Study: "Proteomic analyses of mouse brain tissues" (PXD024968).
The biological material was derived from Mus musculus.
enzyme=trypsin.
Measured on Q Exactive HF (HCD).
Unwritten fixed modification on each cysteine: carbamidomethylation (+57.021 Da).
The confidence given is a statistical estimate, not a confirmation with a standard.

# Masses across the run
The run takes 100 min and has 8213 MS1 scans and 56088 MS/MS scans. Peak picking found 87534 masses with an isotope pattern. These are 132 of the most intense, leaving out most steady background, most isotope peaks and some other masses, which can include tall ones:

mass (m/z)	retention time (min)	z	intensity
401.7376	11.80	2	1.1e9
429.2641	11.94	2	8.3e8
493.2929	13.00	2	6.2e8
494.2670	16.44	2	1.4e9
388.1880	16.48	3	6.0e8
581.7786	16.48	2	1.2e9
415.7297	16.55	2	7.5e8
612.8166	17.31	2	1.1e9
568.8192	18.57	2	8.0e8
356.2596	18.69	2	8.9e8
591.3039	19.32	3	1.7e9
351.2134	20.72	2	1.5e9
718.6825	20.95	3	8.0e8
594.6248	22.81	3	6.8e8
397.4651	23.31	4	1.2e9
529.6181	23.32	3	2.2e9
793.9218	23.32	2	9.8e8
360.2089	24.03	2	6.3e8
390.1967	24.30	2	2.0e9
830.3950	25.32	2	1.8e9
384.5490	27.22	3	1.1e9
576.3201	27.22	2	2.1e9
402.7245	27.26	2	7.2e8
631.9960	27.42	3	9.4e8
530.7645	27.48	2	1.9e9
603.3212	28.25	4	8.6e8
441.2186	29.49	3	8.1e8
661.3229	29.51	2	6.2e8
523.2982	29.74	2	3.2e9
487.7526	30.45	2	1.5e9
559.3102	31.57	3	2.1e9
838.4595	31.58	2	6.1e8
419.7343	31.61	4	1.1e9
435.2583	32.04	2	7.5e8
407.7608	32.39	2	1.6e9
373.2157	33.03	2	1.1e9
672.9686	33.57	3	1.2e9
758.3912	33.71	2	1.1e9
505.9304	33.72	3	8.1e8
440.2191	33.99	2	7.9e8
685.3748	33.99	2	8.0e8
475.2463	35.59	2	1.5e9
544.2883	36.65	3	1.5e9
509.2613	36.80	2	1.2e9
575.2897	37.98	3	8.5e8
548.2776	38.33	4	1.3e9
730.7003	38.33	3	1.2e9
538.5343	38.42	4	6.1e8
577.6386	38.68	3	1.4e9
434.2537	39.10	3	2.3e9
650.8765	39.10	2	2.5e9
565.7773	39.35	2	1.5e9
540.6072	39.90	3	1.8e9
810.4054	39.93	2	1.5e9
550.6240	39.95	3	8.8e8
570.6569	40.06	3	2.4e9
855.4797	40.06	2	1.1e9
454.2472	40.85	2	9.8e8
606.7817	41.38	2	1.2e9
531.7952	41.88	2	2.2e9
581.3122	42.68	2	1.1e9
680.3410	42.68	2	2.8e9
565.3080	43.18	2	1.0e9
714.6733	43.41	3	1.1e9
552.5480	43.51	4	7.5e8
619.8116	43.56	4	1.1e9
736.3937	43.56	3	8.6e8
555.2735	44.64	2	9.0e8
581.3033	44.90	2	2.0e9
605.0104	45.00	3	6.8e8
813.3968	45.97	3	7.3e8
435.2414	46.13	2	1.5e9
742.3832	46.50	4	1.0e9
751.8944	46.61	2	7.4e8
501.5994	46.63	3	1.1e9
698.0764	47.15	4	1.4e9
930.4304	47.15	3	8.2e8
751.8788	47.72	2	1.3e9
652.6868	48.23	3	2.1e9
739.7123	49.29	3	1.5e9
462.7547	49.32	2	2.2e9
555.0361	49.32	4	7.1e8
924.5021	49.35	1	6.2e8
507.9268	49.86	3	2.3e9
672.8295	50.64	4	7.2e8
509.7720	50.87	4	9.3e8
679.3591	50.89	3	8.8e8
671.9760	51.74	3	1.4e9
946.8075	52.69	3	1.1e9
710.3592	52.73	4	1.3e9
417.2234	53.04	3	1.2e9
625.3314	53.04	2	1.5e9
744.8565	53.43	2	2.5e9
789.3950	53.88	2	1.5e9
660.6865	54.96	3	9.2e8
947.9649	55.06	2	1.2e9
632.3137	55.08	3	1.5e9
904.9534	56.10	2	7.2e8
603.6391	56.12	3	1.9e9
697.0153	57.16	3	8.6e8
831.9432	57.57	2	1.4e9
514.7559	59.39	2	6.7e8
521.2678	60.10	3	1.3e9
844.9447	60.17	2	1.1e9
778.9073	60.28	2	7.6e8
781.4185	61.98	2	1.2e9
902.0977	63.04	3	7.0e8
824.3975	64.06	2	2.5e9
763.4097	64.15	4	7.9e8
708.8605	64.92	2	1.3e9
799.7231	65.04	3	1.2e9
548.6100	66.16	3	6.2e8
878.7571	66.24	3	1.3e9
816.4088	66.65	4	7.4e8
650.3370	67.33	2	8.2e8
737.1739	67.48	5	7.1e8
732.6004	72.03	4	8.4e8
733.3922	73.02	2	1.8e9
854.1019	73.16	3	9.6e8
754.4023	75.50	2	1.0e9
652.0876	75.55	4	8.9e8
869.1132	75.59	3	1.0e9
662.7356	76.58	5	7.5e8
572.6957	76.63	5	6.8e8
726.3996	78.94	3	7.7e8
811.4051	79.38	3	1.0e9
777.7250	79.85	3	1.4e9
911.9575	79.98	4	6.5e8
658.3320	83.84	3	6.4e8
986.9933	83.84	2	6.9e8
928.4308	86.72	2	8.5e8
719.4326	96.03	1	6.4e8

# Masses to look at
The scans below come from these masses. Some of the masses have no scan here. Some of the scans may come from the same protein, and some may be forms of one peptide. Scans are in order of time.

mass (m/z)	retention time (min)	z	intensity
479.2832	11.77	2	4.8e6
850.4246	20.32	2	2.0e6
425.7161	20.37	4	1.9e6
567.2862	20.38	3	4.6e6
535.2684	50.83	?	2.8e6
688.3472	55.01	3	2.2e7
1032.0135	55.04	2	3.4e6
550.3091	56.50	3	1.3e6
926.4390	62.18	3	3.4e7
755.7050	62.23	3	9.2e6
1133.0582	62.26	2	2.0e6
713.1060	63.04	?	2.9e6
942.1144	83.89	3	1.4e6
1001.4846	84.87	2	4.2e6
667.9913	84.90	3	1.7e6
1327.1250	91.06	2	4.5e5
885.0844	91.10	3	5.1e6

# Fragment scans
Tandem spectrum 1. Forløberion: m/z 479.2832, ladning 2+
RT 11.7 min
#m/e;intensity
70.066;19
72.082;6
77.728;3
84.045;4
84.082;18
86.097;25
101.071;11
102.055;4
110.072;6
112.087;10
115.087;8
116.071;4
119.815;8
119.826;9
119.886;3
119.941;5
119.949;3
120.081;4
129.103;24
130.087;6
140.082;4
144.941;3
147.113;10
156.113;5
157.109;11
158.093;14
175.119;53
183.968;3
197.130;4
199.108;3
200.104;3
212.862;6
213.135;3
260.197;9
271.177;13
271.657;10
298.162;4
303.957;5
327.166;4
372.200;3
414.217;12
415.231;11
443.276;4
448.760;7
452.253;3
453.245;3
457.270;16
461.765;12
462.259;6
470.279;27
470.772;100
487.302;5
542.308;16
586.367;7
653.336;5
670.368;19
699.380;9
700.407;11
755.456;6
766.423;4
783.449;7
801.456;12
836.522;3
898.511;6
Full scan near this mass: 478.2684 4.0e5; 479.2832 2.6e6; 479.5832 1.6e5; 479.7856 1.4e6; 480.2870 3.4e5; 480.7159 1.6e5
Interpreted peaks:
m/z 175.119: y(1)
m/z 487.302: y(4)
m/z 586.367: y(5)
m/z 700.407: y(6)
m/z 801.456: y(7)
m/z 372.200: b(3)
m/z 542.308: b(5)
m/z 271.657: b(5) 2+
m/z 670.368: b(6)
m/z 783.449: b(7)
m/z 157.109: y(1)-H2O
m/z 158.093: y(1)-NH3
m/z 271.177: y(2)-NH3
m/z 653.336: b(6)-NH3
m/z 327.166: b(6)-NH3 2+
m/z 766.423: b(7)-NH3
m/z 755.456: a(7)
m/z 470.279: p-H2O 2+
m/z 470.772: p-NH3 2+
m/z 200.104: int. AQ
m/z 72.082: V immonium
m/z 84.045: Q-NH3 immonium
m/z 86.097: L/I immonium
m/z 101.071: Q immonium
m/z 112.087: R-NH3 immonium
Peptide: RTNVAQIR
Certainty: firm
Source protein: AMP deaminase 1 (Ampd1, Q3V1D3)

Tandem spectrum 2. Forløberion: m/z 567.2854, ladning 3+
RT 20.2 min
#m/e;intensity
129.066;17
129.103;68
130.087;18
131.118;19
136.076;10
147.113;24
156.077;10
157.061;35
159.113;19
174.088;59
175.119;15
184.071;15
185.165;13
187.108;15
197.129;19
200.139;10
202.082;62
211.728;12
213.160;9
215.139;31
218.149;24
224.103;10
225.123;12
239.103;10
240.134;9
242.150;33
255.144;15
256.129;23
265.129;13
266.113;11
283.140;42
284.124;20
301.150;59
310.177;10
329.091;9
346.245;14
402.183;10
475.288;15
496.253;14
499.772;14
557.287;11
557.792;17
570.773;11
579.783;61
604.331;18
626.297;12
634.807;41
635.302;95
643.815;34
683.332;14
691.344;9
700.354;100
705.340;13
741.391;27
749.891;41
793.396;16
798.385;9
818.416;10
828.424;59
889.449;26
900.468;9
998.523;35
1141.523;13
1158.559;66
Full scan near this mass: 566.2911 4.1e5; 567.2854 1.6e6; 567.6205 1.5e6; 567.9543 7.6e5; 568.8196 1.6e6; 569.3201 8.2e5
Interpreted peaks:
m/z 147.113: y(1)
m/z 218.149: y(2)
m/z 346.245: y(3)
m/z 475.288: y(4)
m/z 604.331: y(5)
m/z 741.391: y(6)
m/z 828.424: y(7)
m/z 998.523: y(9)
m/z 499.772: y(9) 2+
m/z 1158.559: y(10)
m/z 579.783: y(10) 2+
m/z 643.815: y(11) 2+
m/z 700.354: y(12) 2+
m/z 749.891: y(13) 2+
m/z 202.082: b(2)
m/z 301.150: b(3)
m/z 129.103: y(1)-H2O
m/z 130.087: y(1)-NH3
m/z 200.139: y(2)-H2O
m/z 1141.523: y(10)-NH3
m/z 570.773: y(10)-H2O 2+
m/z 634.807: y(11)-H2O 2+
m/z 635.302: y(11)-NH3 2+
m/z 691.344: y(12)-H2O 2+
m/z 184.071: b(2)-H2O
m/z 283.140: b(3)-H2O
m/z 284.124: b(3)-NH3
m/z 174.088: a(2)
m/z 159.113: int. SV-CO
m/z 185.165: int. VL-CO
m/z 187.108: int. SV
m/z 213.160: int. VL
m/z 242.150: int. LQ
m/z 402.183: int. LQC
Peptide: NSVLQCGISHEEKAK
Certainty: firm
Source protein: AMP deaminase 1 (Ampd1, Q3V1D3)

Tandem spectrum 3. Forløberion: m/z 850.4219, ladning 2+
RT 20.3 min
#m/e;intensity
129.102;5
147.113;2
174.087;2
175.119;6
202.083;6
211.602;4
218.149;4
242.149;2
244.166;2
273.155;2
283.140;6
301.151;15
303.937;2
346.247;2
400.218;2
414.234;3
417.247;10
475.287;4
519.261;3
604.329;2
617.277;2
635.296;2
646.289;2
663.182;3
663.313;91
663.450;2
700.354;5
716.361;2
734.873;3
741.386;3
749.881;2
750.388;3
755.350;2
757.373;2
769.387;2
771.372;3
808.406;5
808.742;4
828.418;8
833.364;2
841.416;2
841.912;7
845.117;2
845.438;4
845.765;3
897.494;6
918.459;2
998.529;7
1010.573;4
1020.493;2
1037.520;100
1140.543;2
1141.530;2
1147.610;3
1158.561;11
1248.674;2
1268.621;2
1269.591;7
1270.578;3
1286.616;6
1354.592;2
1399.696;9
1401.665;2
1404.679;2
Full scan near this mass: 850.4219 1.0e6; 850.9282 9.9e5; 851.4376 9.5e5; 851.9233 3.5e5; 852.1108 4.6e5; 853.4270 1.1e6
The same neutral mass as scan 2, at another charge and at about the same time. The peaks in common include that scan's y(4), y(5), y(6), y(7), y(9), y(10), y(12) 2+ and y(13) 2+.
Interpreted peaks:
m/z 147.113: y(1)
m/z 218.149: y(2)
m/z 346.247: y(3)
m/z 475.287: y(4)
m/z 604.329: y(5)
m/z 741.386: y(6)
m/z 828.418: y(7)
m/z 998.529: y(9)
m/z 1158.561: y(10)
m/z 1286.616: y(11)
m/z 1399.696: y(12)
m/z 700.354: y(12) 2+
m/z 749.881: y(13) 2+
m/z 202.083: b(2)
m/z 301.151: b(3)
m/z 414.234: b(4)
m/z 1354.592: b(12)
m/z 129.102: y(1)-H2O
m/z 1140.543: y(10)-H2O
m/z 1141.530: y(10)-NH3
m/z 1268.621: y(11)-H2O
m/z 1269.591: y(11)-NH3
m/z 635.296: y(11)-NH3 2+
m/z 283.140: b(3)-H2O
m/z 174.087: a(2)
m/z 273.155: a(3)
m/z 841.416: p-H2O 2+
m/z 841.912: p-NH3 2+
m/z 750.388: y(13) 2+ isotope
Peptide: NSVLQCGISHEEKAK
Certainty: firm
Source protein: AMP deaminase 1 (Ampd1, Q3V1D3)

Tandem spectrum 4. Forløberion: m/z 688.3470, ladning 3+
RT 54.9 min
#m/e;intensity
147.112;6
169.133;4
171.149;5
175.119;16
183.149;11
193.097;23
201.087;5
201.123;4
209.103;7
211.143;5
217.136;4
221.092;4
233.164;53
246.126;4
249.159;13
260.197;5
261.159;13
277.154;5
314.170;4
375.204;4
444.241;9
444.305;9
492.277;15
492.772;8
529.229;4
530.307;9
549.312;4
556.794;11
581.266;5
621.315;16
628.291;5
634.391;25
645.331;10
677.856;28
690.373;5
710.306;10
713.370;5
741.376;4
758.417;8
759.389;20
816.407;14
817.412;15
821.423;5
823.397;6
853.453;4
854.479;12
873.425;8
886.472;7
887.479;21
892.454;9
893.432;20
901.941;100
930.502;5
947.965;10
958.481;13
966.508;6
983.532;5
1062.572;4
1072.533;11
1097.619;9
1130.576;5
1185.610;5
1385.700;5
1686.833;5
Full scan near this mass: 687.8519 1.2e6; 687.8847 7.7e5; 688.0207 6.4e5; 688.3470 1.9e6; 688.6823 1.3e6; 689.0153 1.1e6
Interpreted peaks:
m/z 175.119: y(1)
m/z 444.305: y(3)
m/z 983.532: y(9)
m/z 492.277: y(9) 2+
m/z 556.794: y(10) 2+
m/z 621.315: y(11) 2+
m/z 677.856: y(12) 2+
m/z 759.389: y(13) 2+
m/z 816.407: y(14) 2+
m/z 873.425: y(15) 2+
m/z 901.941: y(16) 2+
m/z 958.481: y(17) 2+
m/z 261.159: b(2)
m/z 713.370: y(6)-NH3
m/z 966.508: y(9)-NH3
m/z 893.432: y(16)-NH3 2+
m/z 233.164: a(2)
m/z 249.159: int. YL-CO
m/z 277.154: int. YL
Peptide: FLGNNYLEEGPVGNDIRR
Certainty: firm
Source protein: AMP deaminase 1 (Ampd1, Q3V1D3)

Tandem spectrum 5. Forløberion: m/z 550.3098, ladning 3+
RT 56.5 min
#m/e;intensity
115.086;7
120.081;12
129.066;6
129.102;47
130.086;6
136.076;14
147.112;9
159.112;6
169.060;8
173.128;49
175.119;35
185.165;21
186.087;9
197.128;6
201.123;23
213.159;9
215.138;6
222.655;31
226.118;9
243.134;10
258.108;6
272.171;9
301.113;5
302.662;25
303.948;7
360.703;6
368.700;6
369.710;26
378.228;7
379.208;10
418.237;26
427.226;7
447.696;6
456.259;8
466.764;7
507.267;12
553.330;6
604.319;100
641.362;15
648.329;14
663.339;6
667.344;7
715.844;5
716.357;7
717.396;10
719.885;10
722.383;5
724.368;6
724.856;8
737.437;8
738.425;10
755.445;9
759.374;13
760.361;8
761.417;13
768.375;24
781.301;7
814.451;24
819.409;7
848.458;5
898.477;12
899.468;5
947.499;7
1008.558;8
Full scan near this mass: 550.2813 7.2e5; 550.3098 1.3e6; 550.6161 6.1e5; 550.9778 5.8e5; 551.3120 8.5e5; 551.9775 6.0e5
Interpreted peaks:
m/z 175.119: y(1)
m/z 379.208: y(3)
m/z 507.267: y(4)
m/z 604.319: y(5)
m/z 302.662: y(5) 2+
m/z 717.396: y(6)
m/z 814.451: y(7)
m/z 456.259: y(8) 2+
m/z 1008.558: y(9)
m/z 186.087: b(2)
m/z 301.113: b(3)
m/z 641.362: b(6)
m/z 369.710: b(7) 2+
m/z 418.237: b(8) 2+
m/z 466.764: b(9) 2+
m/z 169.060: b(2)-NH3
m/z 360.703: b(7)-H2O 2+
m/z 197.128: int. VP
m/z 226.118: int. PQ
m/z 120.081: F immonium
Peptide: GQDIKVPPPLPQFGR
Certainty: firm
Source protein: Creatine kinase S-type, mitochondrial (Ckmt2, Q6P8J7)

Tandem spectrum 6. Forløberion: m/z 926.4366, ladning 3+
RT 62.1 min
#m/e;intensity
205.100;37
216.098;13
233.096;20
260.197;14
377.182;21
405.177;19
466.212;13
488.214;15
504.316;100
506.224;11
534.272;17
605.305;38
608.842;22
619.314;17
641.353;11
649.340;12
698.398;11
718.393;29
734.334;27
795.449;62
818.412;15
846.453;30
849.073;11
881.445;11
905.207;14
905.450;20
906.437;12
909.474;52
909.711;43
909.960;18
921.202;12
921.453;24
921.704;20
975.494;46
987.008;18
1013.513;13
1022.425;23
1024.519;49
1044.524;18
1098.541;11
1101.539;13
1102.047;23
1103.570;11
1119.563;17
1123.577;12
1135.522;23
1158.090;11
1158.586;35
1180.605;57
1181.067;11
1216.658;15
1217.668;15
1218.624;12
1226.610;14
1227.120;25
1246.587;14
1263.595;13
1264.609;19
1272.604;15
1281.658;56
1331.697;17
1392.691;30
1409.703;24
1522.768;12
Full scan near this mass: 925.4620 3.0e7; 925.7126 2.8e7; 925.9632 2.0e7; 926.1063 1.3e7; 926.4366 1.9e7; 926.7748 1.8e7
Interpreted peaks:
m/z 260.197: y(2)
m/z 504.316: y(4)
m/z 698.398: y(6)
m/z 795.449: y(7)
m/z 1024.519: y(9)
m/z 1123.577: y(10)
m/z 1180.605: y(11)
m/z 1281.658: y(12)
m/z 1409.703: y(13)
m/z 906.437: y(16) 2+
m/z 1181.067: y(21) 2+
m/z 849.073: y(23) 3+
m/z 233.096: b(2)
m/z 1264.609: y(12)-NH3
m/z 1392.691: y(13)-NH3
m/z 205.100: a(2)
m/z 405.177: int. PSGY
m/z 506.224: int. PSGYT
m/z 649.340: int. PGHPFI
Peptide: MTPSGYTLDQ[Deamidated]CIQTGVDNPGHPFIK
Certainty: fair
Also possible: MTPSGYTLDQCIQTGVDNPGHPFIK selected as M+1 (speculative)
Source protein: Creatine kinase S-type, mitochondrial (Ckmt2, Q6P8J7)

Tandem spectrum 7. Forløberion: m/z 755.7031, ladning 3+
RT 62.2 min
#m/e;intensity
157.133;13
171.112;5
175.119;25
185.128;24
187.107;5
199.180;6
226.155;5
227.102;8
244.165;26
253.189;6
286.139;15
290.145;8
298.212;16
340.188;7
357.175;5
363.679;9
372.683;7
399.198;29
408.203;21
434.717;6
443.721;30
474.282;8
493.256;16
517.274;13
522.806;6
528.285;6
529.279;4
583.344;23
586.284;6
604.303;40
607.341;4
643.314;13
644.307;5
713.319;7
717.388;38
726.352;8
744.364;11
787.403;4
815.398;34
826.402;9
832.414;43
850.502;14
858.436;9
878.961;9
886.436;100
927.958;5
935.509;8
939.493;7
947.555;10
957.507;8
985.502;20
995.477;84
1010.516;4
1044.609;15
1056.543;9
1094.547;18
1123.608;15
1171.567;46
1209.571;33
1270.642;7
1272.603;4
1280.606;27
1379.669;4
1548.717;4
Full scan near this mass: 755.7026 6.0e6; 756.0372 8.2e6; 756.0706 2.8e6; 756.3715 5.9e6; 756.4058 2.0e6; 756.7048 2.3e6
Interpreted peaks:
m/z 175.119: y(1)
m/z 290.145: y(2)
m/z 517.274: y(4)
m/z 604.303: y(5)
m/z 717.388: y(6)
m/z 832.414: y(7)
m/z 995.477: y(8)
m/z 1094.547: y(9)
m/z 1209.571: y(10)
m/z 1280.606: y(11)
m/z 1379.669: y(12)
m/z 528.285: b(6)
m/z 643.314: b(7)
m/z 744.364: b(8)
m/z 372.683: b(8) 2+
m/z 815.398: b(9)
m/z 408.203: b(9) 2+
m/z 886.436: b(10)
m/z 443.721: b(10) 2+
m/z 985.502: b(11)
m/z 493.256: b(11) 2+
m/z 1056.543: b(12)
m/z 1171.567: b(13)
m/z 586.284: b(13) 2+
m/z 1270.642: b(14)
m/z 1548.717: b(16)
m/z 726.352: b(8)-H2O
m/z 363.679: b(8)-H2O 2+
m/z 399.198: b(9)-H2O 2+
m/z 434.717: b(10)-H2O 2+
m/z 787.403: a(9)
m/z 858.436: a(10)
m/z 957.507: a(11)
m/z 171.112: int. AV
m/z 286.139: int. VAD
m/z 357.175: int. AVAD
Peptide: RGTGGVDTAAVADVYDISNIDR
Certainty: good
Source protein: Creatine kinase S-type, mitochondrial (Ckmt2, Q6P8J7)

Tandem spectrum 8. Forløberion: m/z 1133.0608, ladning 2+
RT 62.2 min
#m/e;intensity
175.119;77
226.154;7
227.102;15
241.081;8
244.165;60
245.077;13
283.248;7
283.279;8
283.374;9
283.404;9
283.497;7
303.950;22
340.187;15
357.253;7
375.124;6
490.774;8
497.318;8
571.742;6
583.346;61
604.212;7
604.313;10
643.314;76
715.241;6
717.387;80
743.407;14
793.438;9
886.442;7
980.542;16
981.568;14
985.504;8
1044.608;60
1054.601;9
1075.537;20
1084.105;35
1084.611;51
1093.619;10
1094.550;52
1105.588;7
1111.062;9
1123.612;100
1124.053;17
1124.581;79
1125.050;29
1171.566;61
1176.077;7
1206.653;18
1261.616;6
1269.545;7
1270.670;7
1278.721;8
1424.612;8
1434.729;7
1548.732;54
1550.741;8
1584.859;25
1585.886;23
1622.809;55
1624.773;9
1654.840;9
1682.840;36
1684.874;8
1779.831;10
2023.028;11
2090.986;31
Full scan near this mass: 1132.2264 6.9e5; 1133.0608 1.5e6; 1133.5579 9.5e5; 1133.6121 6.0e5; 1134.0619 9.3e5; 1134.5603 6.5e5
The same neutral mass as scan 7, in a different charge state and at about the same time. Recurring here: that scan's b(10), b(11), b(13), b(16), y(1), y(5), y(6) and y(9).
Interpreted peaks:
m/z 175.119: y(1)
m/z 604.313: y(5)
m/z 717.387: y(6)
m/z 1094.550: y(9)
m/z 1622.809: y(15)
m/z 643.314: b(7)
m/z 886.442: b(10)
m/z 985.504: b(11)
m/z 1171.566: b(13)
m/z 1548.732: b(16)
m/z 2090.986: b(21)
m/z 1124.053: p-H2O 2+
Peptide: RGTGGVDTAAVADVYDISNIDR
Certainty: good
Source protein: Creatine kinase S-type, mitochondrial (Ckmt2, Q6P8J7)

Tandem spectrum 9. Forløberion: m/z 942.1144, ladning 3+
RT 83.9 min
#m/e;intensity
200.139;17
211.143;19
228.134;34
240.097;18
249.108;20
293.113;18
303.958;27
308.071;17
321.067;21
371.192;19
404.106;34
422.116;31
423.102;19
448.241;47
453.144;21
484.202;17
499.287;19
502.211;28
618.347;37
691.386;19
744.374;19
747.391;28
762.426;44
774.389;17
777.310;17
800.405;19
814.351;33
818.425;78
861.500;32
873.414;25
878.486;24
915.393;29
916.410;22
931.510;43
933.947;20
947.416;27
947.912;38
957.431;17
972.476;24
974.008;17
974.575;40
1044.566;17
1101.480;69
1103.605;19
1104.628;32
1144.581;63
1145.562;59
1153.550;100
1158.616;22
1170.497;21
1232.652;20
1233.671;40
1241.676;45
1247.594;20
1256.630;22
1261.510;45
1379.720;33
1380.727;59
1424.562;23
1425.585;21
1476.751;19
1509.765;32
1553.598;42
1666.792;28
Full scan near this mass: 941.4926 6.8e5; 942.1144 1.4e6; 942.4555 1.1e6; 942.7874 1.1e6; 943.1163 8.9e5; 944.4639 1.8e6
Interpreted peaks:
m/z 249.108: y(2)
m/z 448.241: y(4)
m/z 618.347: y(6)
m/z 747.391: y(7)
m/z 818.425: y(8)
m/z 931.510: y(9)
m/z 1158.616: y(11)
m/z 814.351: b(6)
m/z 915.393: b(7)
m/z 1101.480: b(8)
m/z 1261.510: b(9)
m/z 1424.562: b(10)
m/z 1553.598: b(11)
m/z 777.310: b(11) 2+
m/z 947.416: b(14) 2+
m/z 800.405: y(8)-H2O
m/z 371.192: int. IAEG
m/z 453.144: int. CYE
m/z 947.912: b(14) 2+ isotope
Peptide: MAYRYETWCYELNLIAEGLKATE
Certainty: firm
Source protein: AMP deaminase 1 (Ampd1, Q3V1D3)

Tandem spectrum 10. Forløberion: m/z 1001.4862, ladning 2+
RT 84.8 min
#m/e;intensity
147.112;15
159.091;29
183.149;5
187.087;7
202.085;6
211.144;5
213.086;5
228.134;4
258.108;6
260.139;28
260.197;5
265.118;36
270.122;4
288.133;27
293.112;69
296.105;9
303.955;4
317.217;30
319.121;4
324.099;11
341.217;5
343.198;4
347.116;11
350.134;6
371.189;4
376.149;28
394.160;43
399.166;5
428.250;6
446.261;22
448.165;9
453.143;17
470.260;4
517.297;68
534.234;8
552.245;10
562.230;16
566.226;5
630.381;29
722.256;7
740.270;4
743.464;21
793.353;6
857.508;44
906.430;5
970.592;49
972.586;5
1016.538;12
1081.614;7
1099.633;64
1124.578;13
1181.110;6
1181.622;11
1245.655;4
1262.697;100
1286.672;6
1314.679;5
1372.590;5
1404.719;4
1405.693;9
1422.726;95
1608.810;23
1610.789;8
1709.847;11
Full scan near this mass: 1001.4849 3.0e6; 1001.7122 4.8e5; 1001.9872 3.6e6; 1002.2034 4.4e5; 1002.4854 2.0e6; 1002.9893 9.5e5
Interpreted peaks:
m/z 147.112: y(1)
m/z 260.197: y(2)
m/z 317.217: y(3)
m/z 446.261: y(4)
m/z 517.297: y(5)
m/z 630.381: y(6)
m/z 743.464: y(7)
m/z 857.508: y(8)
m/z 970.592: y(9)
m/z 1099.633: y(10)
m/z 1262.697: y(11)
m/z 1422.726: y(12)
m/z 1608.810: y(13)
m/z 1709.847: y(14)
m/z 293.112: b(2)
m/z 394.160: b(3)
m/z 740.270: b(5)
m/z 1372.590: b(10)
m/z 428.250: y(4)-H2O
m/z 1081.614: y(10)-H2O
m/z 1404.719: y(12)-H2O
m/z 1405.693: y(12)-NH3
m/z 376.149: b(3)-H2O
m/z 562.230: b(4)-H2O
m/z 722.256: b(5)-H2O
m/z 265.118: a(2)
m/z 228.134: int. LN
m/z 258.108: int. AEG
m/z 260.139: int. TW-CO
m/z 270.122: int. TW-H2O
m/z 288.133: int. TW
m/z 296.105: int. CY-CO
m/z 319.121: int. WC-CO
m/z 324.099: int. CY
m/z 341.217: int. LNL
m/z 347.116: int. WC
m/z 371.189: int. IAEG
m/z 448.165: int. TWC
m/z 453.143: int. CYE
m/z 470.260: int. ELNL
m/z 566.226: int. CYEL
m/z 159.091: W immonium
Peptide: YETWCYELNLIAEGLK
Certainty: firm
Source protein: AMP deaminase 1 (Ampd1, Q3V1D3)

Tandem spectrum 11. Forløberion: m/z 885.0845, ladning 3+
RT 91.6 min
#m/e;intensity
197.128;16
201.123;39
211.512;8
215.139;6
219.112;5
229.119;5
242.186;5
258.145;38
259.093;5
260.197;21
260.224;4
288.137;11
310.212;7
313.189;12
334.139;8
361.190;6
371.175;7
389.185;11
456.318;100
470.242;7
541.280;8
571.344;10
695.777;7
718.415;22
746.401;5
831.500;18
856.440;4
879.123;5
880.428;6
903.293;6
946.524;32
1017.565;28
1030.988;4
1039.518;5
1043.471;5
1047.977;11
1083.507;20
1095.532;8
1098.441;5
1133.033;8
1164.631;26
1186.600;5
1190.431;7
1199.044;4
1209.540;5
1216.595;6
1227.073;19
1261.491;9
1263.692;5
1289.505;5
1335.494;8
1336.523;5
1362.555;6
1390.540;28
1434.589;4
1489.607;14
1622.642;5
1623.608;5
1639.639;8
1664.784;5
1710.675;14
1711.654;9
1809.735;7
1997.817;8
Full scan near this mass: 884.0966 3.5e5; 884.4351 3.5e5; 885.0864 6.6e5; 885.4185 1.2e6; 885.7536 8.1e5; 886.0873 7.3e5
Interpreted peaks:
m/z 260.197: y(2)
m/z 456.318: y(4)
m/z 571.344: y(5)
m/z 718.415: y(6)
m/z 831.500: y(7)
m/z 946.524: y(8)
m/z 1017.565: y(9)
m/z 1164.631: y(10)
m/z 1263.692: y(11)
m/z 1047.977: y(18) 2+
m/z 1083.507: y(19) 2+
m/z 1133.033: y(20) 2+
m/z 1227.073: y(22) 2+
m/z 201.123: b(2)
m/z 258.145: b(3)
m/z 389.185: b(4)
m/z 1098.441: b(11)
m/z 1261.491: b(12)
m/z 1390.540: b(13)
m/z 1489.607: b(14)
m/z 242.186: y(2)-H2O
m/z 371.175: b(4)-H2O
m/z 470.242: b(5)-H2O
m/z 541.280: b(6)-H2O
m/z 361.190: a(4)
m/z 1362.555: a(13)
m/z 197.128: int. PV
m/z 219.112: int. FA
m/z 229.119: int. EV
m/z 288.137: int. VGM
m/z 310.212: int. PVI
m/z 334.139: int. FAD
Peptide: TVGMVAGDEESYEVFADLFDPVIK and a sodium ion in place of a proton (+21.982 Da), position not fixed by the fragments
Certainty: good
Source protein: Creatine kinase S-type, mitochondrial (Ckmt2, Q6P8J7)

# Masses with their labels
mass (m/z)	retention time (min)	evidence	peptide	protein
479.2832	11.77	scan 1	RTNVAQIR	Ampd1
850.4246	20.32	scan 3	NSVLQCGISHEEKAK	Ampd1
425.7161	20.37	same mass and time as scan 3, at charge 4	NSVLQCGISHEEKAK	Ampd1
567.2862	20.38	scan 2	NSVLQCGISHEEKAK	Ampd1
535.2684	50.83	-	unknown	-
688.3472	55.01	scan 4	FLGNNYLEEGPVGNDIRR	Ampd1
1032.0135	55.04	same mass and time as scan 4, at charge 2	FLGNNYLEEGPVGNDIRR	Ampd1
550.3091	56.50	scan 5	GQDIKVPPPLPQFGR	Ckmt2
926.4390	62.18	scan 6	MTPSGYTLDQ[Deamidated]CIQTGVDNPGHPFIK (modification uncertain)	Ckmt2
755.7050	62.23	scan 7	RGTGGVDTAAVADVYDISNIDR	Ckmt2
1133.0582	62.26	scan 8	RGTGGVDTAAVADVYDISNIDR	Ckmt2
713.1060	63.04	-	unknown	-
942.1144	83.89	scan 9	MAYRYETWCYELNLIAEGLKATE	Ampd1
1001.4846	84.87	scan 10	YETWCYELNLIAEGLK	Ampd1
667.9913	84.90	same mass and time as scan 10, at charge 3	YETWCYELNLIAEGLK	Ampd1
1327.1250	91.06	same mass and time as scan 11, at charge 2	TVGMVAGDEESYEVFADLFDPVIK with a sodium ion in place of a proton (+21.982 Da); the site is not settled	Ckmt2
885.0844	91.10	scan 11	TVGMVAGDEESYEVFADLFDPVIK plus a sodium ion in place of a proton (+21.982 Da), site not determined	Ckmt2

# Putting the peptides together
- Scans 1, 2, 3, 4, 9 and 10: 5 peptides of AMP deaminase 1 (Ampd1, Q3V1D3). These scans cover residues 683-745 of its 745 residues.
- Scans 5, 6, 7, 8 and 11: 4 peptides of Creatine kinase S-type, mitochondrial (Ckmt2, Q6P8J7). These scans cover residues 80-128, 354-375 and 404-418 of its 419 residues.